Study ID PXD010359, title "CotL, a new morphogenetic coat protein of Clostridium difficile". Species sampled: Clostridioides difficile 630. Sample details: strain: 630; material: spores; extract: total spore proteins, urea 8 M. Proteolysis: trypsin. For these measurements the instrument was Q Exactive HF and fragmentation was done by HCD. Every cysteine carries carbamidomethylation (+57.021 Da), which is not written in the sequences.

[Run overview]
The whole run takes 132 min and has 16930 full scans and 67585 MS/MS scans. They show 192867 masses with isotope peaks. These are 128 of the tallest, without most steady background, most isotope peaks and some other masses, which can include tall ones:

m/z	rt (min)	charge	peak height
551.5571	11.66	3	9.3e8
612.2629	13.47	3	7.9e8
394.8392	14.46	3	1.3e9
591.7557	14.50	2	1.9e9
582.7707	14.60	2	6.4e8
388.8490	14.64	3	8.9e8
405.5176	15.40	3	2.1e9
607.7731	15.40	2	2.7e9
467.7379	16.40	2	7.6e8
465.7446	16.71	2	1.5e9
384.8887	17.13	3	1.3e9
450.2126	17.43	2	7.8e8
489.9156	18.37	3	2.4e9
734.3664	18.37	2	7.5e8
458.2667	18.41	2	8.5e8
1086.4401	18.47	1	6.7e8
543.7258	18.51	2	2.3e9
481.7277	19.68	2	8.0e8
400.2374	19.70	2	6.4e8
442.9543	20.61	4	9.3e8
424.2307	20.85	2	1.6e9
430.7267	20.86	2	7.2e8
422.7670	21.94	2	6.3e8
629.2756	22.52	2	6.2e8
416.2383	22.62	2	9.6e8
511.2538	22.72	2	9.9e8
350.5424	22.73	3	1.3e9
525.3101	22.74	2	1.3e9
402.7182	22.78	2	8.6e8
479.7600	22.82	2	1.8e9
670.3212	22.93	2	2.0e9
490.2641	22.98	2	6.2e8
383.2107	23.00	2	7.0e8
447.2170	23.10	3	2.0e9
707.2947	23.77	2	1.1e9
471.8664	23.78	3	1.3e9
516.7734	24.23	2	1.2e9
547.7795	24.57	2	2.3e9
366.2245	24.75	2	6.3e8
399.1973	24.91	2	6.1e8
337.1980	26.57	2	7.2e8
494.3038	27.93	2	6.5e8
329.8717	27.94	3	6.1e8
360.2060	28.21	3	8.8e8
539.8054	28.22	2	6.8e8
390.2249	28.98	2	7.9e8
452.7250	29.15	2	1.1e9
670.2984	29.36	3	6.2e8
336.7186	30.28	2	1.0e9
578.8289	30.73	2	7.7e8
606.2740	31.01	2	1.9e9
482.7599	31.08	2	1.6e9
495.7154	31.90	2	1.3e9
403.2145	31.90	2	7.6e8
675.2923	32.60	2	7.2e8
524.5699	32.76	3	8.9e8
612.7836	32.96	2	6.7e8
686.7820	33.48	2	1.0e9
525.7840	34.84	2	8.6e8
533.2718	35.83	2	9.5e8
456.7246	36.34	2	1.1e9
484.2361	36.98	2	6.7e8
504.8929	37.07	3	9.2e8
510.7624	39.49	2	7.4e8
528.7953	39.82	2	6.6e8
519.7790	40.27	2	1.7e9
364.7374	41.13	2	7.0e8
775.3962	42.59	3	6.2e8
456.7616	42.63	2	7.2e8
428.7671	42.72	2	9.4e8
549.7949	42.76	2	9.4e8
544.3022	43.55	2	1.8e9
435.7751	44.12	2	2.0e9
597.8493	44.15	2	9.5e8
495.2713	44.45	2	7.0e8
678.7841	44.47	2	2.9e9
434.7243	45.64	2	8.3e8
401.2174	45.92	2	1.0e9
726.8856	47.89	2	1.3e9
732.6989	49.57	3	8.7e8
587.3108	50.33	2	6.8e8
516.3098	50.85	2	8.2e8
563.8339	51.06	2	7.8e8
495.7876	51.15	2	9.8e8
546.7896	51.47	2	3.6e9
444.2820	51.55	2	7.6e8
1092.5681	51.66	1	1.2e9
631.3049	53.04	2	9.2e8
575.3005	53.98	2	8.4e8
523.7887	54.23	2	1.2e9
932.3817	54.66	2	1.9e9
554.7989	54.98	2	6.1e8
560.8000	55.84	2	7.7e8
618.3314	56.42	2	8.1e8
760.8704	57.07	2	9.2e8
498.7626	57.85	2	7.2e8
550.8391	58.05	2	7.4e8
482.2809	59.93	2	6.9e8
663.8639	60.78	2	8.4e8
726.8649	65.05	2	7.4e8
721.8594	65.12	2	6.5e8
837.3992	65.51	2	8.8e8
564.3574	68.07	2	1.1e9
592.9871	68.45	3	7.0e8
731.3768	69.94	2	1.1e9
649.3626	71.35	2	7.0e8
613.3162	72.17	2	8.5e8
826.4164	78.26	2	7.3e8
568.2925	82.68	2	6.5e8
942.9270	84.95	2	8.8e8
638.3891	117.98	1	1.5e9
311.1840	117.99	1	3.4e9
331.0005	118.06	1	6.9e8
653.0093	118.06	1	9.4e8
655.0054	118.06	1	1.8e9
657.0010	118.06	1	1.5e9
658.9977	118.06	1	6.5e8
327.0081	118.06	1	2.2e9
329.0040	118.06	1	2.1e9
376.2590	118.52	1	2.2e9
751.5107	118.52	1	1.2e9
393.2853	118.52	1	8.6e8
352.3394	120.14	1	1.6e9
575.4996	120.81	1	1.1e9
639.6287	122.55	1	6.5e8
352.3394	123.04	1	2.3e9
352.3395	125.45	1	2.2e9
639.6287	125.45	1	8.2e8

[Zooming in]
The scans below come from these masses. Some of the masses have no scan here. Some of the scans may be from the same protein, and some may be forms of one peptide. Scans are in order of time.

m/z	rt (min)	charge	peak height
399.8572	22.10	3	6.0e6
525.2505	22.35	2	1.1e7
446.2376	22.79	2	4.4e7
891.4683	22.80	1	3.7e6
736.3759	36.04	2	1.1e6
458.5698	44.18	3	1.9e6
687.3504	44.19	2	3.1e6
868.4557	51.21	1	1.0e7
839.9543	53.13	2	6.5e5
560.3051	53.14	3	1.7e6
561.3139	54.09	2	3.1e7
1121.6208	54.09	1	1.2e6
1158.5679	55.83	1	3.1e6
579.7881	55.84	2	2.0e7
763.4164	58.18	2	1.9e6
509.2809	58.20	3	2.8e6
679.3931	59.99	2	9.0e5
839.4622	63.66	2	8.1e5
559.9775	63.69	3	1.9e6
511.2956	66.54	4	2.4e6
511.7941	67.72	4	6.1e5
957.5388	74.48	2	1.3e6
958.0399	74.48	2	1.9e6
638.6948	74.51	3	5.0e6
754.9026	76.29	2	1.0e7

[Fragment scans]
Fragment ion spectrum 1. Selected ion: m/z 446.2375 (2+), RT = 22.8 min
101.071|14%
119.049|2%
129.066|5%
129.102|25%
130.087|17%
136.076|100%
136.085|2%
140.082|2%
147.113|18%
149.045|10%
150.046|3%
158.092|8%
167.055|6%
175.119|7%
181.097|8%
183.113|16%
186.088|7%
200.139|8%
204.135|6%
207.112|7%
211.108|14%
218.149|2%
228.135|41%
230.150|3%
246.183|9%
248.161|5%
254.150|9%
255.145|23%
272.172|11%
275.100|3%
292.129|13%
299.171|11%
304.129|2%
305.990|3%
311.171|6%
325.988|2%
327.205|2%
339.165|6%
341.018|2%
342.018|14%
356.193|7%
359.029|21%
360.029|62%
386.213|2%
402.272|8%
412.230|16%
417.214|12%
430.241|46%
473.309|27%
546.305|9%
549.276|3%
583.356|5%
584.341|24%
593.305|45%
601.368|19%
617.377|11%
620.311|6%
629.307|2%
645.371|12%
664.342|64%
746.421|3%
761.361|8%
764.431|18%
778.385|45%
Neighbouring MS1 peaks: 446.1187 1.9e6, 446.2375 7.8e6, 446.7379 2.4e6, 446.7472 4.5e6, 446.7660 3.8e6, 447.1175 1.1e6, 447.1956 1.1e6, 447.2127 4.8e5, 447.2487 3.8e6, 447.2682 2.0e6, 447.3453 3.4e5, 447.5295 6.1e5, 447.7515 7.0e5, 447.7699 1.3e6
Ion assignments: 136.076 [imm Y] | 664.342 [y6] | 430.241 [y4] | 593.305 [y5] | 778.385 [y7] | 228.135 [b2] | 255.145 [y2-17] | 412.230 [y4-18] | 211.108 [b2-17] | 292.129 [int. AYG] | 299.171 [b3] | 272.172 [y2] | 761.361 [y7-17] | 200.139 [a2] | 158.092 [y1-17] | 356.193 [y3-17] | 207.112 [y4-17^2] | 175.119 [y1] | 186.088 [int. NA]
Leading candidate: INAYGTPR
How sure: firm, 99%
From: Glycine--tRNA ligase beta subunit (glyS, Q182B8)

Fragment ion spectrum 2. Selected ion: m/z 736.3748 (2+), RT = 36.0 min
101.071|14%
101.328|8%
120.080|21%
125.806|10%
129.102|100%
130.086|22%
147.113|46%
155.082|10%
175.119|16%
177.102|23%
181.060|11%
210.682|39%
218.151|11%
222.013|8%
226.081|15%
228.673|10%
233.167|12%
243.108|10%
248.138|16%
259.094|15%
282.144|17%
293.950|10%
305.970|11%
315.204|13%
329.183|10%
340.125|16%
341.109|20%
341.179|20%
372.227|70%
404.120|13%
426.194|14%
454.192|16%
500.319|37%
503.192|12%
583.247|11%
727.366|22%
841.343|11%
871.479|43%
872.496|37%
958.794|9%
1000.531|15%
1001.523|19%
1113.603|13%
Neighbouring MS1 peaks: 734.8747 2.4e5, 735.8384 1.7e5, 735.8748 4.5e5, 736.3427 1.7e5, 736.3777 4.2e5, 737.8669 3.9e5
Ion assignments: 129.102 [y1-18] | 372.227 [y4] | 147.113 [y1] | 871.479 [y8] | 500.319 [y5] | 130.086 [y1-17] | 727.366 [p-17^2] | 341.109 [b3-17] | 340.125 [b3-18] | 454.192 [b4-17] | 226.081 [b2-17] | 1000.531 [y9] | 259.094 [int. EE] | 101.071 [a1] | 315.204 [y3] | 1113.603 [y10] | 218.151 [y2] | 583.247 [b5-17] | 243.108 [b2] | 155.082 [int. GP]
Leading candidate: QNDLEEEIKGPAK picked at isotope +1
How sure: firm, 99%
From: Glycine--tRNA ligase beta subunit (glyS, Q182B8)

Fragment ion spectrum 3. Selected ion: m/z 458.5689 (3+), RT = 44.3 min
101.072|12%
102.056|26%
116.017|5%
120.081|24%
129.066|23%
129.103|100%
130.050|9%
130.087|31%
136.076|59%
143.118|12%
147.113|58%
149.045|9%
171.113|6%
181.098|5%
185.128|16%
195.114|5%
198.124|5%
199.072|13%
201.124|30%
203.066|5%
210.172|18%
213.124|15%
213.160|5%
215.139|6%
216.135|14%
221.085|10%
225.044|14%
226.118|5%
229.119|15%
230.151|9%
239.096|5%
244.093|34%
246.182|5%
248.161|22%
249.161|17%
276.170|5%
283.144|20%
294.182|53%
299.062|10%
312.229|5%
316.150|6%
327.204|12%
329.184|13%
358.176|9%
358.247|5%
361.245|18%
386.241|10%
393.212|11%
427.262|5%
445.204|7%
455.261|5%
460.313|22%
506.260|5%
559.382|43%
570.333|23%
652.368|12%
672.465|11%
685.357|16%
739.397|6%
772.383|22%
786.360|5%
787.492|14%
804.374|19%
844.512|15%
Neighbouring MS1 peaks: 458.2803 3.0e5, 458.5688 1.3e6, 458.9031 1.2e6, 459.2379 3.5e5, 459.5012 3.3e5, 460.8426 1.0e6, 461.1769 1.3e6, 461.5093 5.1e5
Ion assignments: 129.103 [y1-18] | 136.076 [imm Y] | 147.113 [y1] | 294.182 [y2] | 130.087 [y1-17] | 102.056 [imm E] | 120.081 [imm F] | 570.333 [y4] | 772.383 [y6] | 804.374 [b8] | 685.357 [y5] | 216.135 [b2] | 386.241 [b4] | 316.150 [int. SDI] | 358.247 [a4] | 786.360 [b8-18] | 276.170 [y2-18] | 198.124 [b2-18] | 455.261 [b5-18]
Leading candidate: SKGLSESDIYFK
How sure: firm, 99%
From: Glycine--tRNA ligase beta subunit (glyS, Q182B8)
Likely also present: AGDIVVITK/2 at m/z 458.28, with 129.066 [b2] | 244.093 [b3] | 248.161 [y2] | 361.245 [y3] | 460.313 [y4] | 559.382 [y5] | 672.465 [y6] | 787.492 [y7] | 844.512 [y8]

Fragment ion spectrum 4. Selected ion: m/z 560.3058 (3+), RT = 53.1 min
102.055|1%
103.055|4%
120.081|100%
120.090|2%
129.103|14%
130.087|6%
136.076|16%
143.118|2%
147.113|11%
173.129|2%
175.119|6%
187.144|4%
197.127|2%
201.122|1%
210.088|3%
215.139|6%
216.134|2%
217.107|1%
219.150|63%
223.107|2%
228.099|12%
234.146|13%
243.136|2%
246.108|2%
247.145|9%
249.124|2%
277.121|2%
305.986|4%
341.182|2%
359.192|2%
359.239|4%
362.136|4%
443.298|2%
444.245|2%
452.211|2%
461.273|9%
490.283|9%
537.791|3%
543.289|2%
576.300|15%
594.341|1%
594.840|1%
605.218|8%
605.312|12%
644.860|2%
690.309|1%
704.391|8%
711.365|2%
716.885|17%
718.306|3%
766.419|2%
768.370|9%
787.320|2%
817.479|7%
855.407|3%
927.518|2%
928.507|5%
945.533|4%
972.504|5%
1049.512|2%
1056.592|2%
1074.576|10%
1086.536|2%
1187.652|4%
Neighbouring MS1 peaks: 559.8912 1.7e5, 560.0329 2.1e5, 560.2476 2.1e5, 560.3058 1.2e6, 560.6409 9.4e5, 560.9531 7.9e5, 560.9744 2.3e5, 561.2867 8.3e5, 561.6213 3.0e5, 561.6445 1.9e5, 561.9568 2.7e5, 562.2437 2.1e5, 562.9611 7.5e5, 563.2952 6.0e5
Ion assignments: 120.081 [imm F] | 219.150 [a2] | 716.885 [y13^2] | 576.300 [y5] | 129.103 [y1-18] | 234.146 [y2] | 228.099 [int. GST-18] | 147.113 [y1] | 1074.576 [y9] | 461.273 [y4] | 247.145 [b2] | 704.391 [y6] | 817.479 [y7] | 130.087 [y1-17] | 215.139 [int. TL] | 928.507 [y8-17] | 1187.652 [y10] | 187.144 [int. TL-28] | 945.533 [y8] | 537.791 [y9^2] | 243.136 [int. LE] | 246.108 [int. GST] | 444.245 [y4-17] | 359.192 [int. GSTL] | 927.518 [y8-18] | 644.860 [y11^2] | 197.127 [int. TL-18] | 216.134 [y2-18] | 766.419 [y14^2] | 173.129 [int. LS-28] | 594.840 [y10^2+i] | 594.341 [y10^2] | 201.122 [int. LS] | 102.055 [imm E]
Leading candidate: FVGSTLEQLKN(deam)NLSK
How sure: firm, 98%
From: Glycine--tRNA ligase beta subunit (glyS, Q182B8)

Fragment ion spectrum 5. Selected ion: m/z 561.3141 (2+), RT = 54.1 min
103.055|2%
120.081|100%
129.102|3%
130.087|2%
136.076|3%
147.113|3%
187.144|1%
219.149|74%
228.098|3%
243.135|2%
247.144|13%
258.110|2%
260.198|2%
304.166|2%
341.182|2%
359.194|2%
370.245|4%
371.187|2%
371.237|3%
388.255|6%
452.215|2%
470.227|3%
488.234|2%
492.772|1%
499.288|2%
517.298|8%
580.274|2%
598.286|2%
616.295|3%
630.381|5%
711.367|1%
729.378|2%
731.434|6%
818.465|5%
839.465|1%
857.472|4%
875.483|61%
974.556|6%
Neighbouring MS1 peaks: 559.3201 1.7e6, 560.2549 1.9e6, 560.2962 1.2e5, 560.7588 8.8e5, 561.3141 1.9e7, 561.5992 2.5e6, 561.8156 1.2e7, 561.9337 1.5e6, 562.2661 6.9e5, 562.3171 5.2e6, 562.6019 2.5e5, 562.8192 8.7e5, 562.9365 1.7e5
Compared with scan 4, the neutral mass is about 557.28 Da lighter. The peaks in common include that scan's b2 and y1. Moved by the same mass: that scan's y7 to 260.198 (y2 here), y8 to 388.255 (y3 here), y9 to 517.298 (y4 here), y10 to 630.381 (y5 here).
Ion assignments: 120.081 [imm F] | 219.149 [a2] | 875.483 [y8] | 247.144 [b2] | 517.298 [y4] | 388.255 [y3] | 974.556 [y9] | 731.434 [y6] | 818.465 [y7] | 630.381 [y5] | 857.472 [y8-18] | 370.245 [y3-18] | 147.113 [y1] | 129.102 [y1-18] | 359.194 [int. GSTL] | 304.166 [b3] | 260.198 [y2] | 499.288 [y4-18] | 130.087 [y1-17] | 243.135 [int. LE] | 258.110 [int. EQ]
Leading candidate: FVGSTLEQLK
How sure: firm, 99%
From: Glycine--tRNA ligase beta subunit (glyS, Q182B8)

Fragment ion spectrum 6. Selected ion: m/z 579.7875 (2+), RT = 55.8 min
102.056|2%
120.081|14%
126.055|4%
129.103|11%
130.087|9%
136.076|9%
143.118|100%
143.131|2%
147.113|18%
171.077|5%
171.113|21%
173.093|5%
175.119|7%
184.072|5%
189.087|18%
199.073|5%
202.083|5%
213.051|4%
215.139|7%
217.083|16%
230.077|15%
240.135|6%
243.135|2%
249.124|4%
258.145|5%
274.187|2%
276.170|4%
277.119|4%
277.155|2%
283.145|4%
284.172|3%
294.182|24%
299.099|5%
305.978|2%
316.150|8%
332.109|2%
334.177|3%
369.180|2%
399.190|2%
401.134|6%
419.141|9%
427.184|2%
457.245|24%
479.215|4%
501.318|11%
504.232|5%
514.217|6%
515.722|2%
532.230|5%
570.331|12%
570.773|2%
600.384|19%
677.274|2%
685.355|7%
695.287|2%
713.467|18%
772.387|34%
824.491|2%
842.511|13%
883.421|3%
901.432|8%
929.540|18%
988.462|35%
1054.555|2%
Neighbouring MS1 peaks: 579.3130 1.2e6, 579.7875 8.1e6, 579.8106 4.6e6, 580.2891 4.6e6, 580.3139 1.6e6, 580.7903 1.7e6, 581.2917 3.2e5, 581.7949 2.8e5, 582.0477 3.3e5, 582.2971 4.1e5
Compared with scan 3, the neutral mass is about 215.12 Da lighter. Shared peaks include scan 3's y1, y2, y4, y5 and y6. Moved by the same mass: scan 3's b4 to 171.113 (b2 here).
Ion assignments: 143.118 [a2] | 988.462 [y8] | 772.387 [y6] | 457.245 [y3] | 294.182 [y2] | 171.113 [b2] | 147.113 [y1] | 189.087 [int. SE-28] | 217.083 [int. SE] | 120.081 [imm F] | 570.331 [y4] | 129.103 [y1-18] | 419.141 [int. SESD] | 130.087 [y1-17] | 136.076 [imm Y] | 901.432 [y7] | 316.150 [int. SDI] | 685.355 [y5] | 240.135 [b3-18] | 258.145 [b3] | 199.073 [int. SE-18] | 479.215 [int. SDIY] | 276.170 [y2-18] | 883.421 [y7-18] | 334.177 [y5-18^2] | 369.180 [b4-18] | 102.056 [imm E] | 332.109 [int. ESD] | 277.155 [y2-17]
Leading candidate: GLSESDIYFK
How sure: firm, 99%
From: Glycine--tRNA ligase beta subunit (glyS, Q182B8)
Likely also present: NDSELVNIVR/2 at m/z 579.81, with 175.119 [y1] | 230.077 [b2] | 274.187 [y2] | 501.318 [y4] | 600.384 [y5] | 713.467 [y6] | 842.511 [y7] | 929.540 [y8]

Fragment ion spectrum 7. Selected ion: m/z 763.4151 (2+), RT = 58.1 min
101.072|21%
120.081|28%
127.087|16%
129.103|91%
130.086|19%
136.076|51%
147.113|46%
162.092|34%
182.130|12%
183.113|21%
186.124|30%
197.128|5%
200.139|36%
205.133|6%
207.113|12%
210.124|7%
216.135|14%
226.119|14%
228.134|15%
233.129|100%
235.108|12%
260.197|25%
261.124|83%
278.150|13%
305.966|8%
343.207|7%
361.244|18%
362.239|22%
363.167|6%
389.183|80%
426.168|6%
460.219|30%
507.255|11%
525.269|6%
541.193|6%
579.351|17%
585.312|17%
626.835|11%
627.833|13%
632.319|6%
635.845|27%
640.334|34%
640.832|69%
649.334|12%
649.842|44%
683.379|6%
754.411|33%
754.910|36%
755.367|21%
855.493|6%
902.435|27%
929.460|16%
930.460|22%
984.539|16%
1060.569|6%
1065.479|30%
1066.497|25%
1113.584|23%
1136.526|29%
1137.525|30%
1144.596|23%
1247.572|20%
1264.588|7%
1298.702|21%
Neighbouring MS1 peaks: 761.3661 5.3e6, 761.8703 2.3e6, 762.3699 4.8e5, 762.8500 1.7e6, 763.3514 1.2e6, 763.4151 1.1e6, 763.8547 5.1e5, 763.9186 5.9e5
Ion assignments: 129.103 [y1-18] | 136.076 [imm Y] | 147.113 [y1] | 754.910 [p-17^2] | 200.139 [a2] | 754.411 [p-18^2] | 120.081 [imm F] | 260.197 [y2] | 1113.584 [y9] | 930.460 [b8-17] | 101.072 [a1] | 1298.702 [y11] | 130.086 [y1-17] | 361.244 [y3] | 579.351 [y5] | 984.539 [y8] | 228.134 [b2] | 210.124 [b2-18] | 855.493 [y7] | 525.269 [b5-17]
Leading candidate: QVGKEEYIFATIK
How sure: firm, 99%
From: Glycine--tRNA ligase beta subunit (glyS, Q182B8)

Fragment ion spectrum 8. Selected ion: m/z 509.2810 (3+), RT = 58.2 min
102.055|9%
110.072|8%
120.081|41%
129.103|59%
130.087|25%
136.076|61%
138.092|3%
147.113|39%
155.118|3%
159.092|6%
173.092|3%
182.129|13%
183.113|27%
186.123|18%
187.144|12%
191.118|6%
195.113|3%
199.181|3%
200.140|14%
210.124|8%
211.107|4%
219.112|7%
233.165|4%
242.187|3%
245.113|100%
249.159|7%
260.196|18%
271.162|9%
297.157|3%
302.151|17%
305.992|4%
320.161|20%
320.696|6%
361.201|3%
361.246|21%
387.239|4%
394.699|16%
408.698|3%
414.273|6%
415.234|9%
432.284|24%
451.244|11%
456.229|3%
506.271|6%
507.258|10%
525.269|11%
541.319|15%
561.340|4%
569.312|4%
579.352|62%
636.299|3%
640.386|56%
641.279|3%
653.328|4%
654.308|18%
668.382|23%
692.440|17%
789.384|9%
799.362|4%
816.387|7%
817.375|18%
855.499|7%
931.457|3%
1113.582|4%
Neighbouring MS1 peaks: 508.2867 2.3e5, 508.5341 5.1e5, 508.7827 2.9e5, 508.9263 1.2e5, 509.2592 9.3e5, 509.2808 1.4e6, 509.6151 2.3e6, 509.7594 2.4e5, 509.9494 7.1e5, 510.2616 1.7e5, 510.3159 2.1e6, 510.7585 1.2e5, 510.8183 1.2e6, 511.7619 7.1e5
The same neutral mass as scan 7, in a different charge state and at about the same time. The peaks in common include that scan's y1, y2, y3, y5, y7 and y9.
Ion assignments: 579.352 [y5] | 136.076 [imm Y] | 129.103 [y1-18] | 120.081 [imm F] | 147.113 [y1] | 130.087 [y1-17] | 432.284 [y4] | 361.246 [y3] | 320.161 [int. FAT] | 817.375 [b7-17] | 260.196 [y2] | 186.123 [int. GK] | 654.308 [b6-17] | 302.151 [int. FAT-18] | 692.440 [y6] | 200.140 [a2] | 525.269 [b5-17] | 102.055 [imm E] | 210.124 [b2-18] | 219.112 [int. FA] | 855.499 [y7] | 816.387 [b7-18] | 191.118 [int. FA-28] | 414.273 [y4-18] | 561.340 [y5-18] | 653.328 [b6-18] | 1113.582 [y9] | 211.107 [b2-17] | 242.187 [y2-18] | 173.092 [int. AT] | 408.698 [b7-18^2]
Leading candidate: QVGKEEYIFATIK
How sure: firm, 99%
From: Glycine--tRNA ligase beta subunit (glyS, Q182B8)

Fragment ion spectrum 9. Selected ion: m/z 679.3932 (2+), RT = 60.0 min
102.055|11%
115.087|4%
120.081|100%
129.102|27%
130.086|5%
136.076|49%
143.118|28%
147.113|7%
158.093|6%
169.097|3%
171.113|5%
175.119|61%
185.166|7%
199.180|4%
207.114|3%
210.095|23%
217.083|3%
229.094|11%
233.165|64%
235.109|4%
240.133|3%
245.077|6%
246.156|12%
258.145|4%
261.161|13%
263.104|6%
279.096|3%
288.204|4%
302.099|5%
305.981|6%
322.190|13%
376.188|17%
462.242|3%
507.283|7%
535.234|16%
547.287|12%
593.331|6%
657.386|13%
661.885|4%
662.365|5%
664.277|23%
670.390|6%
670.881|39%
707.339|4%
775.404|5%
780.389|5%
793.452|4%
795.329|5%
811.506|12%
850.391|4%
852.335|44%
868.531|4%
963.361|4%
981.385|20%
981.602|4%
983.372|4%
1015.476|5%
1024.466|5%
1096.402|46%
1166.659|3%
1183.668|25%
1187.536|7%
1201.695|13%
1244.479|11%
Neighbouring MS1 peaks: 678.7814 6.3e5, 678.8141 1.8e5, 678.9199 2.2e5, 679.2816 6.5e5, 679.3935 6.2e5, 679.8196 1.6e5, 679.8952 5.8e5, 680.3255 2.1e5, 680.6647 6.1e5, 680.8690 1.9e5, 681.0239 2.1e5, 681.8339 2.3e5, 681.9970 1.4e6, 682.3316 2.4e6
Ion assignments: 175.119 [y1] | 670.881 [p-17^2] | 1183.668 [b11] | 1201.695 [y11] | 811.506 [b7] | 547.287 [y5] | 102.055 [imm E] | 158.093 [y1-17] | 670.390 [p-18^2] | 775.404 [y7] | 868.531 [b8] | 981.602 [b9] | 258.145 [int. GLS] | 1166.659 [b11-17] | 240.133 [int. GLS-18]
Leading candidate: RLTLVVEGLSDR
How sure: fair, 75%
Other candidates: other (speculative, 25%)
From: Glycine--tRNA ligase beta subunit (glyS, Q182B8), if the peptide is right
Likely also present: LFDEGMECEAR/2 at m/z 678.78, with 246.156 [y2] | 261.161 [b2] | 376.188 [b3] | 535.234 [y4] | 664.277 [y5] | 852.335 [y7] | 981.385 [y8] | 1096.402 [y9]

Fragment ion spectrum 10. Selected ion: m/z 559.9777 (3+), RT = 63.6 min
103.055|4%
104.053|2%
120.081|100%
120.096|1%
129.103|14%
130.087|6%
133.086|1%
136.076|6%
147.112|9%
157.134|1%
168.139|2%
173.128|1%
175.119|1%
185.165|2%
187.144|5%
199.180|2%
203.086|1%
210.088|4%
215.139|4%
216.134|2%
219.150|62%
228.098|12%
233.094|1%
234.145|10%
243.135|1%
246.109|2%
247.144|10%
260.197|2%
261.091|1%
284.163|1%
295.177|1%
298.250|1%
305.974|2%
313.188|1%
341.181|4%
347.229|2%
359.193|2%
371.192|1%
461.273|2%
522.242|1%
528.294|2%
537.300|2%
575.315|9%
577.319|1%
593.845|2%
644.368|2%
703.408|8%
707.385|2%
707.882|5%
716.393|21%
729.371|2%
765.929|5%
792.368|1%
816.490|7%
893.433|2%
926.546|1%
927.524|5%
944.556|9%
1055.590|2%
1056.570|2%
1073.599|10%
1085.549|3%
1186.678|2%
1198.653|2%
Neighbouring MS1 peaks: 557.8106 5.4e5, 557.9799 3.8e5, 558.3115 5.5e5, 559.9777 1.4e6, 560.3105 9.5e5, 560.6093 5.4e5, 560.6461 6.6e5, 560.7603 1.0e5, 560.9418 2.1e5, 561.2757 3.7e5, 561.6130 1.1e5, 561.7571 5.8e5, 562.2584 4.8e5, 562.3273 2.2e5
Compared with scan 4, the neutral mass is about 0.98 Da lighter. Recurring here: scan 4's b2, y1, y2 and y4. Shifted by that mass: that scan's y5 to 575.315, y6 to 703.408, y7 to 816.490, y8 to 944.556, y9 to 1073.599.
Ion assignments: 120.081 [imm F] | 219.150 [a2] | 716.393 [y13^2] | 129.103 [y1-18] | 228.098 [int. GST-18] | 1073.599 [y9] | 234.145 [y2] | 247.144 [b2] | 147.112 [y1] | 944.556 [y8] | 575.315 [y5] | 703.408 [y6] | 816.490 [y7] | 130.087 [y1-17] | 707.882 [y13-17^2] | 765.929 [y14^2] | 927.524 [y8-17] | 187.144 [int. TL-28] | 215.139 [int. TL] | 461.273 [y4] | 1056.570 [y9-17] | 593.845 [y10^2] | 1186.678 [y10] | 216.134 [y2-18] | 707.385 [y13-18^2] | 1055.590 [y9-18] | 537.300 [y9^2] | 528.294 [y9-18^2] | 644.368 [y11^2] | 359.193 [int. GSTL] | 246.109 [int. GST] | 347.229 [y3] | 243.135 [int. LE] | 926.546 [y8-18] | 371.192 [int. LEQ]
Leading candidate: FVGSTLEQLKNNLSK
How sure: firm, 99%
From: Glycine--tRNA ligase beta subunit (glyS, Q182B8)

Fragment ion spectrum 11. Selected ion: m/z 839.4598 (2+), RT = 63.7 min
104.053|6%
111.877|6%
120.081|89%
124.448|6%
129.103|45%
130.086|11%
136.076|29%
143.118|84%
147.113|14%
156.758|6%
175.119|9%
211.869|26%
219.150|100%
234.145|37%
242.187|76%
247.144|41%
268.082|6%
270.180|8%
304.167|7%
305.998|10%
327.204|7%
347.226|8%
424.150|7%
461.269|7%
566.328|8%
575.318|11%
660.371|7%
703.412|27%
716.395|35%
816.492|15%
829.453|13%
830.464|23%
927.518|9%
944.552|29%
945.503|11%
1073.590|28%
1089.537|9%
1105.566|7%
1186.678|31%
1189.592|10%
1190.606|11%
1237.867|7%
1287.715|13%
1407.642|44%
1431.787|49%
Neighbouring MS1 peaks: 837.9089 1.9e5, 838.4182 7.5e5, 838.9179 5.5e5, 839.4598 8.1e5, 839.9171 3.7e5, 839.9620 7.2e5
Same neutral mass as scan 10, at another charge and at about the same time. Recurring here: that scan's y4, y5, y6, y7, y8, y9, y10 and y13^2.
Ion assignments: 219.150 [a2] | 120.081 [imm F] | 242.187 [int. LK] | 1431.787 [y13] | 129.103 [y1-18] | 247.144 [b2] | 234.145 [y2] | 716.395 [y13^2] | 1186.678 [y10] | 944.552 [y8] | 1073.590 [y9] | 703.412 [y6] | 830.464 [p-18^2] | 816.492 [y7] | 147.113 [y1] | 1287.715 [y11] | 130.086 [y1-17] | 575.318 [y5] | 927.518 [y8-17] | 347.226 [y3] | 304.167 [b3] | 461.269 [y4]
Leading candidate: FVGSTLEQLKNNLSK
How sure: firm, 99%
From: Glycine--tRNA ligase beta subunit (glyS, Q182B8)

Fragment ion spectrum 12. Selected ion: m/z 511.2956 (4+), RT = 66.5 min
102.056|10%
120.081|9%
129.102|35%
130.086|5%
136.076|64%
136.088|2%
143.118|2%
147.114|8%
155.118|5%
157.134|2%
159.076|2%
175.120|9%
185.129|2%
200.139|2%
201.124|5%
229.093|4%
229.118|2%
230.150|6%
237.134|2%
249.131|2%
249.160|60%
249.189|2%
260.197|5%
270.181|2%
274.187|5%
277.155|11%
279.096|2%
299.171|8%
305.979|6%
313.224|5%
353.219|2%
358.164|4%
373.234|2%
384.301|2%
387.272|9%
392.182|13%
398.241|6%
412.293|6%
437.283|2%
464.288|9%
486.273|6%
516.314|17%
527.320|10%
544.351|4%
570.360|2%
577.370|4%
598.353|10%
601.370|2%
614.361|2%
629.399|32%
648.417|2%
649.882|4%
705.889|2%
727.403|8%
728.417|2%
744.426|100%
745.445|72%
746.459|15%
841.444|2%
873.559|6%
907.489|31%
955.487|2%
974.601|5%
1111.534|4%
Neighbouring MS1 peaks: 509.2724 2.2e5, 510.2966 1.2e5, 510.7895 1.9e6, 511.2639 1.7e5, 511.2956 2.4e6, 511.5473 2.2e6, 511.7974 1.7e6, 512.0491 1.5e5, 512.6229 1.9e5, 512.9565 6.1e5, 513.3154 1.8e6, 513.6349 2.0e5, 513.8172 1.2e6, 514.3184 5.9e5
Ion assignments: 129.102 [y1-18] | 527.320 [b5] | 598.353 [b6] | 102.056 [imm E] | 120.081 [imm F] | 464.288 [y4] | 727.403 [b7] | 147.114 [y1] | 412.293 [b4] | 873.559 [y8] | 974.601 [y9] | 260.197 [y2] | 313.224 [b3] | 130.086 [y1-17] | 649.882 [y12-17^2] | 544.351 [y10^2] | 577.370 [y5] | 955.487 [b9] | 570.360 [a6] | 373.234 [y7^2] | 384.301 [a4] | 437.283 [y8^2] | 648.417 [y6] | 841.444 [b8] | 601.370 [y11^2]
Leading candidate: KIAVDAENNLTKPALGFIK
How sure: firm, 99%
From: Glycine--tRNA ligase beta subunit (glyS, Q182B8)
Likely also present: LYDLEIVR/2 at m/z 510.79, with 175.120 [y1] | 274.187 [y2] | 277.155 [b2] | 387.272 [y3] | 392.182 [b3] | 516.314 [y4] | 629.399 [y5] | 744.426 [y6] | 907.489 [y7]

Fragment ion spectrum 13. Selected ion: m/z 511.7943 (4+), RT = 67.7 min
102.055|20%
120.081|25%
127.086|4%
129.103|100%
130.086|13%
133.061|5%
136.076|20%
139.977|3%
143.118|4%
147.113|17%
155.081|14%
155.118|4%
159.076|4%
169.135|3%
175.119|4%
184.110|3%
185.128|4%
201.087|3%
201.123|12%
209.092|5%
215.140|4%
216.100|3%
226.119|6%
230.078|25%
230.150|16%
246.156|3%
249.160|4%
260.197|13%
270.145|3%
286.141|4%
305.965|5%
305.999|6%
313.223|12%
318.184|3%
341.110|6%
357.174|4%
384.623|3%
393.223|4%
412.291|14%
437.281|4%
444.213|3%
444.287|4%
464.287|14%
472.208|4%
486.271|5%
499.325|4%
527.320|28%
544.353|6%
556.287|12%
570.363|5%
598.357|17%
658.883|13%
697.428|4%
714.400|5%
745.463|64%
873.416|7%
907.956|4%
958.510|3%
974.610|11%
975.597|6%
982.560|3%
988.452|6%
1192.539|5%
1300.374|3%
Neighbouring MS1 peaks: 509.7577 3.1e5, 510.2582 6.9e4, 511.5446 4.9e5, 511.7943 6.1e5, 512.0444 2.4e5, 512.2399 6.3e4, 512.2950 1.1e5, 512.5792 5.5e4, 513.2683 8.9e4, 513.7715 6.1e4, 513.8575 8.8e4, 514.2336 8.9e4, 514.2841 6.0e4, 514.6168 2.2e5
Ion assignments: 129.103 [y1-18] | 745.463 [y7] | 527.320 [b5] | 120.081 [imm F] | 102.055 [imm E] | 598.357 [b6] | 147.113 [y1] | 412.291 [b4] | 464.287 [y4] | 130.086 [y1-17] | 658.883 [y12^2] | 260.197 [y2] | 313.223 [b3] | 974.610 [y9] | 544.353 [y10^2] | 570.363 [a6] | 486.271 [int. PALGF] | 714.400 [y13-18^2] | 499.325 [a5] | 437.281 [y8^2] | 472.208 [int. ENN(deam)L] | 286.141 [int. AVD] | 318.184 [int. LGF] | 444.213 [int. NN(deam)LT]
Leading candidate: KIAVDAENN(deam)LTKPALGFIK picked at isotope +1
How sure: tentative, 50%
Other candidates: KIAVDAEN(deam)NLTKPALGFIK picked at isotope +1 (tentative, 40%)
From: Glycine--tRNA ligase beta subunit (glyS, Q182B8)

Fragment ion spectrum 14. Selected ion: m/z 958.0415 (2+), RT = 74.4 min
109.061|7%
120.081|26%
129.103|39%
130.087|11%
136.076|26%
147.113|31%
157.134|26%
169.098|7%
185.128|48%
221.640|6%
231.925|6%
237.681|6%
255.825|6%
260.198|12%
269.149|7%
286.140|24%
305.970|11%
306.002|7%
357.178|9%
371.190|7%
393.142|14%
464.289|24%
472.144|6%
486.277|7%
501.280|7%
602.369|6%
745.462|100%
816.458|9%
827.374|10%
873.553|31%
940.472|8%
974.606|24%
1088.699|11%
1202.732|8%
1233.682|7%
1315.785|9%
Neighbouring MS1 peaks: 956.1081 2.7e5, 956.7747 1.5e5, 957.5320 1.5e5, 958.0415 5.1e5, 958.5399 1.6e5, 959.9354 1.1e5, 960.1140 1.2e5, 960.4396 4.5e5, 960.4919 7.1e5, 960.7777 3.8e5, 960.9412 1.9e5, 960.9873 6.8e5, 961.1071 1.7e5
Ion assignments: 745.462 [y7] | 185.128 [b2] | 129.103 [y1-18] | 873.553 [y8] | 147.113 [y1] | 120.081 [imm F] | 157.134 [a2] | 464.289 [y4] | 286.140 [int. AVD] | 974.606 [y9] | 260.198 [y2] | 130.087 [y1-17] | 357.178 [int. AVDA] | 1315.785 [y12] | 940.472 [b9] | 169.098 [int. PA]
Leading candidate: IAVDAENNLTKPALGFIK picked at isotope +1
How sure: firm, 99%
From: Glycine--tRNA ligase beta subunit (glyS, Q182B8)

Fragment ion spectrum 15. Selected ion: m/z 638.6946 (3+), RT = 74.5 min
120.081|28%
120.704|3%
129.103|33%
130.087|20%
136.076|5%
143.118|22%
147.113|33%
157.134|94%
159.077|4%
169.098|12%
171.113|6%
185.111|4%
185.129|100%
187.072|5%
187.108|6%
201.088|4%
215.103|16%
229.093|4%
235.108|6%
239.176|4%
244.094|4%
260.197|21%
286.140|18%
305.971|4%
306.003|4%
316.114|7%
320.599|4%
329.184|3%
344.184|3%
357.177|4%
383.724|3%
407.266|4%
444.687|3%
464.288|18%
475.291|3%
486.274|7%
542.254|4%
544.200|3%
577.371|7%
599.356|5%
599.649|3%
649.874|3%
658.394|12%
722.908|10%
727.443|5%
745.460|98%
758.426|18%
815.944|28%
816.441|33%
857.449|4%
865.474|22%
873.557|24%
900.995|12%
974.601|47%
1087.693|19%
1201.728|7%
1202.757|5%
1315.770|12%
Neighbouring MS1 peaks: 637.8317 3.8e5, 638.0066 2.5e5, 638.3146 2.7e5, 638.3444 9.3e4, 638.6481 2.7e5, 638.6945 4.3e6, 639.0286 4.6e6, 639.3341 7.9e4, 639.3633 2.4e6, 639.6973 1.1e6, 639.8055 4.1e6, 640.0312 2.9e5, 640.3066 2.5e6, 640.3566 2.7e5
Against scan 12, the neutral mass is about 128.09 Da lighter. The peaks in common include scan 12's y1, y2, y4, y5, y8 and y9. Shifted by that mass: scan 12's b3 to 185.129 (b2 here).
Ion assignments: 185.129 [b2] | 745.460 [y7] | 157.134 [a2] | 974.601 [y9] | 147.113 [y1] | 129.103 [y1-18] | 816.441 [y15^2+i] | 815.944 [y15^2] | 120.081 [imm F] | 873.557 [y8] | 865.474 [y16^2] | 143.118 [int. AV-28] | 260.197 [y2] | 130.087 [y1-17] | 1087.693 [y10] | 758.426 [y14^2] | 286.140 [int. AVD] | 464.288 [y4] | 215.103 [int. VD] | 900.995 [y17^2] | 169.098 [int. PA] | 658.394 [y12^2] | 1315.770 [y12] | 722.908 [y13^2] | 1201.728 [y11] | 316.114 [int. DAE] | 577.371 [y5] | 486.274 [int. PALGF] | 171.113 [int. AV] | 187.108 [int. VD-28] | 187.072 [int. DA] | 599.356 [int. PALGFI] | 244.094 [int. EN] | 201.088 [int. AE] | 159.077 [int. DA-28] | 357.177 [int. AVDA] | 407.266 [y3] | 229.093 [int. NN] | 649.874 [y12-17^2] | 329.184 [int. NLT]
Leading candidate: IAVDAENNLTKPALGFIK
How sure: firm, 99%
From: Glycine--tRNA ligase beta subunit (glyS, Q182B8)

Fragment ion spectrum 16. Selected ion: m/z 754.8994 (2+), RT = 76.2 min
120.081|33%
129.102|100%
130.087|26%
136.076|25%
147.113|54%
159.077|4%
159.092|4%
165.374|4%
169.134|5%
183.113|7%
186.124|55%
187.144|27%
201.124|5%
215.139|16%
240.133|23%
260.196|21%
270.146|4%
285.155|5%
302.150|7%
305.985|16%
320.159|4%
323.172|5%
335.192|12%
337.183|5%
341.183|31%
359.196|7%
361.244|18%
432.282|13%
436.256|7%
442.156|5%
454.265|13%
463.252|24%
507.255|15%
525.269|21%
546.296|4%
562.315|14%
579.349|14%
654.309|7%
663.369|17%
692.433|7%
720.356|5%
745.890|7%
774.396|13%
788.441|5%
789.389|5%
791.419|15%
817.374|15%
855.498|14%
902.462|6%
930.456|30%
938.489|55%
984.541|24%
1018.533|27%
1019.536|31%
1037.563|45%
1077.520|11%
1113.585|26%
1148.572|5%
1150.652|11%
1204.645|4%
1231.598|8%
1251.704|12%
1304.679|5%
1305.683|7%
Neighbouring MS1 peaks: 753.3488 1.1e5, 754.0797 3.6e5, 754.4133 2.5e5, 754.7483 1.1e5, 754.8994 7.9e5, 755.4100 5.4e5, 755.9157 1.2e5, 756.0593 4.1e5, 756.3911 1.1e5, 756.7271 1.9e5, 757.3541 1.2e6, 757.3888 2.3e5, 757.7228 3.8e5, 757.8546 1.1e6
Against scan 7, the neutral mass is about 17.03 Da lighter. The peaks in common include that scan's y1, y2, y3, y5, y7, y8 and y9.
Ion assignments: 129.102 [y1-18] | 186.124 [int. GK] | 147.113 [y1] | 120.081 [imm F] | 930.456 [b8] | 187.144 [int. TI-28] | 130.087 [y1-17] | 1113.585 [y9] | 136.076 [imm Y] | 984.541 [y8] | 240.133 [a3] | 260.196 [y2] | 525.269 [b5] | 361.244 [y3] | 215.139 [int. TI] | 817.374 [b7] | 507.255 [b5-18] | 855.498 [y7] | 579.349 [y5] | 432.282 [y4] | 1077.520 [b9] | 1231.598 [b11-18] | 654.309 [b6] | 183.113 [a2] | 302.150 [int. FAT-18] | 745.890 [p-18^2] | 692.433 [y6] | 902.462 [a8] | 1148.572 [b10] | 320.159 [int. FAT]
Leading candidate: (pyro)-QVGKEEYIFATIK
How sure: good, 90%
From: Glycine--tRNA ligase beta subunit (glyS, Q182B8)

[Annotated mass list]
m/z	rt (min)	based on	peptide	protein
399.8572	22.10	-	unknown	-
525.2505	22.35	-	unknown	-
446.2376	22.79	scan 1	INAYGTPR	glyS
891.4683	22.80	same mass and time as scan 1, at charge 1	INAYGTPR	glyS
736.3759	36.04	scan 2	QNDLEEEIKGPAK picked at isotope +1	glyS
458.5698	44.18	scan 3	SKGLSESDIYFK	glyS
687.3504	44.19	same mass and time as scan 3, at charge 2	SKGLSESDIYFK	glyS
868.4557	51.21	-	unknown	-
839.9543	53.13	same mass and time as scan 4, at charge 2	FVGSTLEQLKN(deam)NLSK	glyS
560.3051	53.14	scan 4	FVGSTLEQLKN(deam)NLSK	glyS
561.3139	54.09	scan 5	FVGSTLEQLK	glyS
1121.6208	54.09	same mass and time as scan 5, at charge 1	FVGSTLEQLK	glyS
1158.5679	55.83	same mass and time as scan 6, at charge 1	GLSESDIYFK	glyS
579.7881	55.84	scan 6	GLSESDIYFK	glyS
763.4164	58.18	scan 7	QVGKEEYIFATIK	glyS
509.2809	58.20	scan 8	QVGKEEYIFATIK	glyS
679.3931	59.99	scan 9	RLTLVVEGLSDR (uncertain)	glyS, if the peptide is right
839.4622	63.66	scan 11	FVGSTLEQLKNNLSK	glyS
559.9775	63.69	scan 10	FVGSTLEQLKNNLSK	glyS
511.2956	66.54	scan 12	KIAVDAENNLTKPALGFIK	glyS
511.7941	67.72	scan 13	KIAVDAENN(deam)LTKPALGFIK picked at isotope +1 (uncertain)	glyS
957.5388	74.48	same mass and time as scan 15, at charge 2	IAVDAENNLTKPALGFIK	glyS
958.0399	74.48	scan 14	IAVDAENNLTKPALGFIK picked at isotope +1	glyS
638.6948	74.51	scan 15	IAVDAENNLTKPALGFIK	glyS
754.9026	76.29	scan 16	(pyro)-QVGKEEYIFATIK	glyS

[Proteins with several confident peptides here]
- Scans 1, 2, 3, 4, 5, 6, 7, 8, 10, 11, 12, 13, 14, 15 and 16: 9 peptides of Glycine--tRNA ligase beta subunit (glyS, Q182B8). These scans cover residues 18-32, 44-51 and 64-120 of its 688 residues. Scan 9 may belong here too.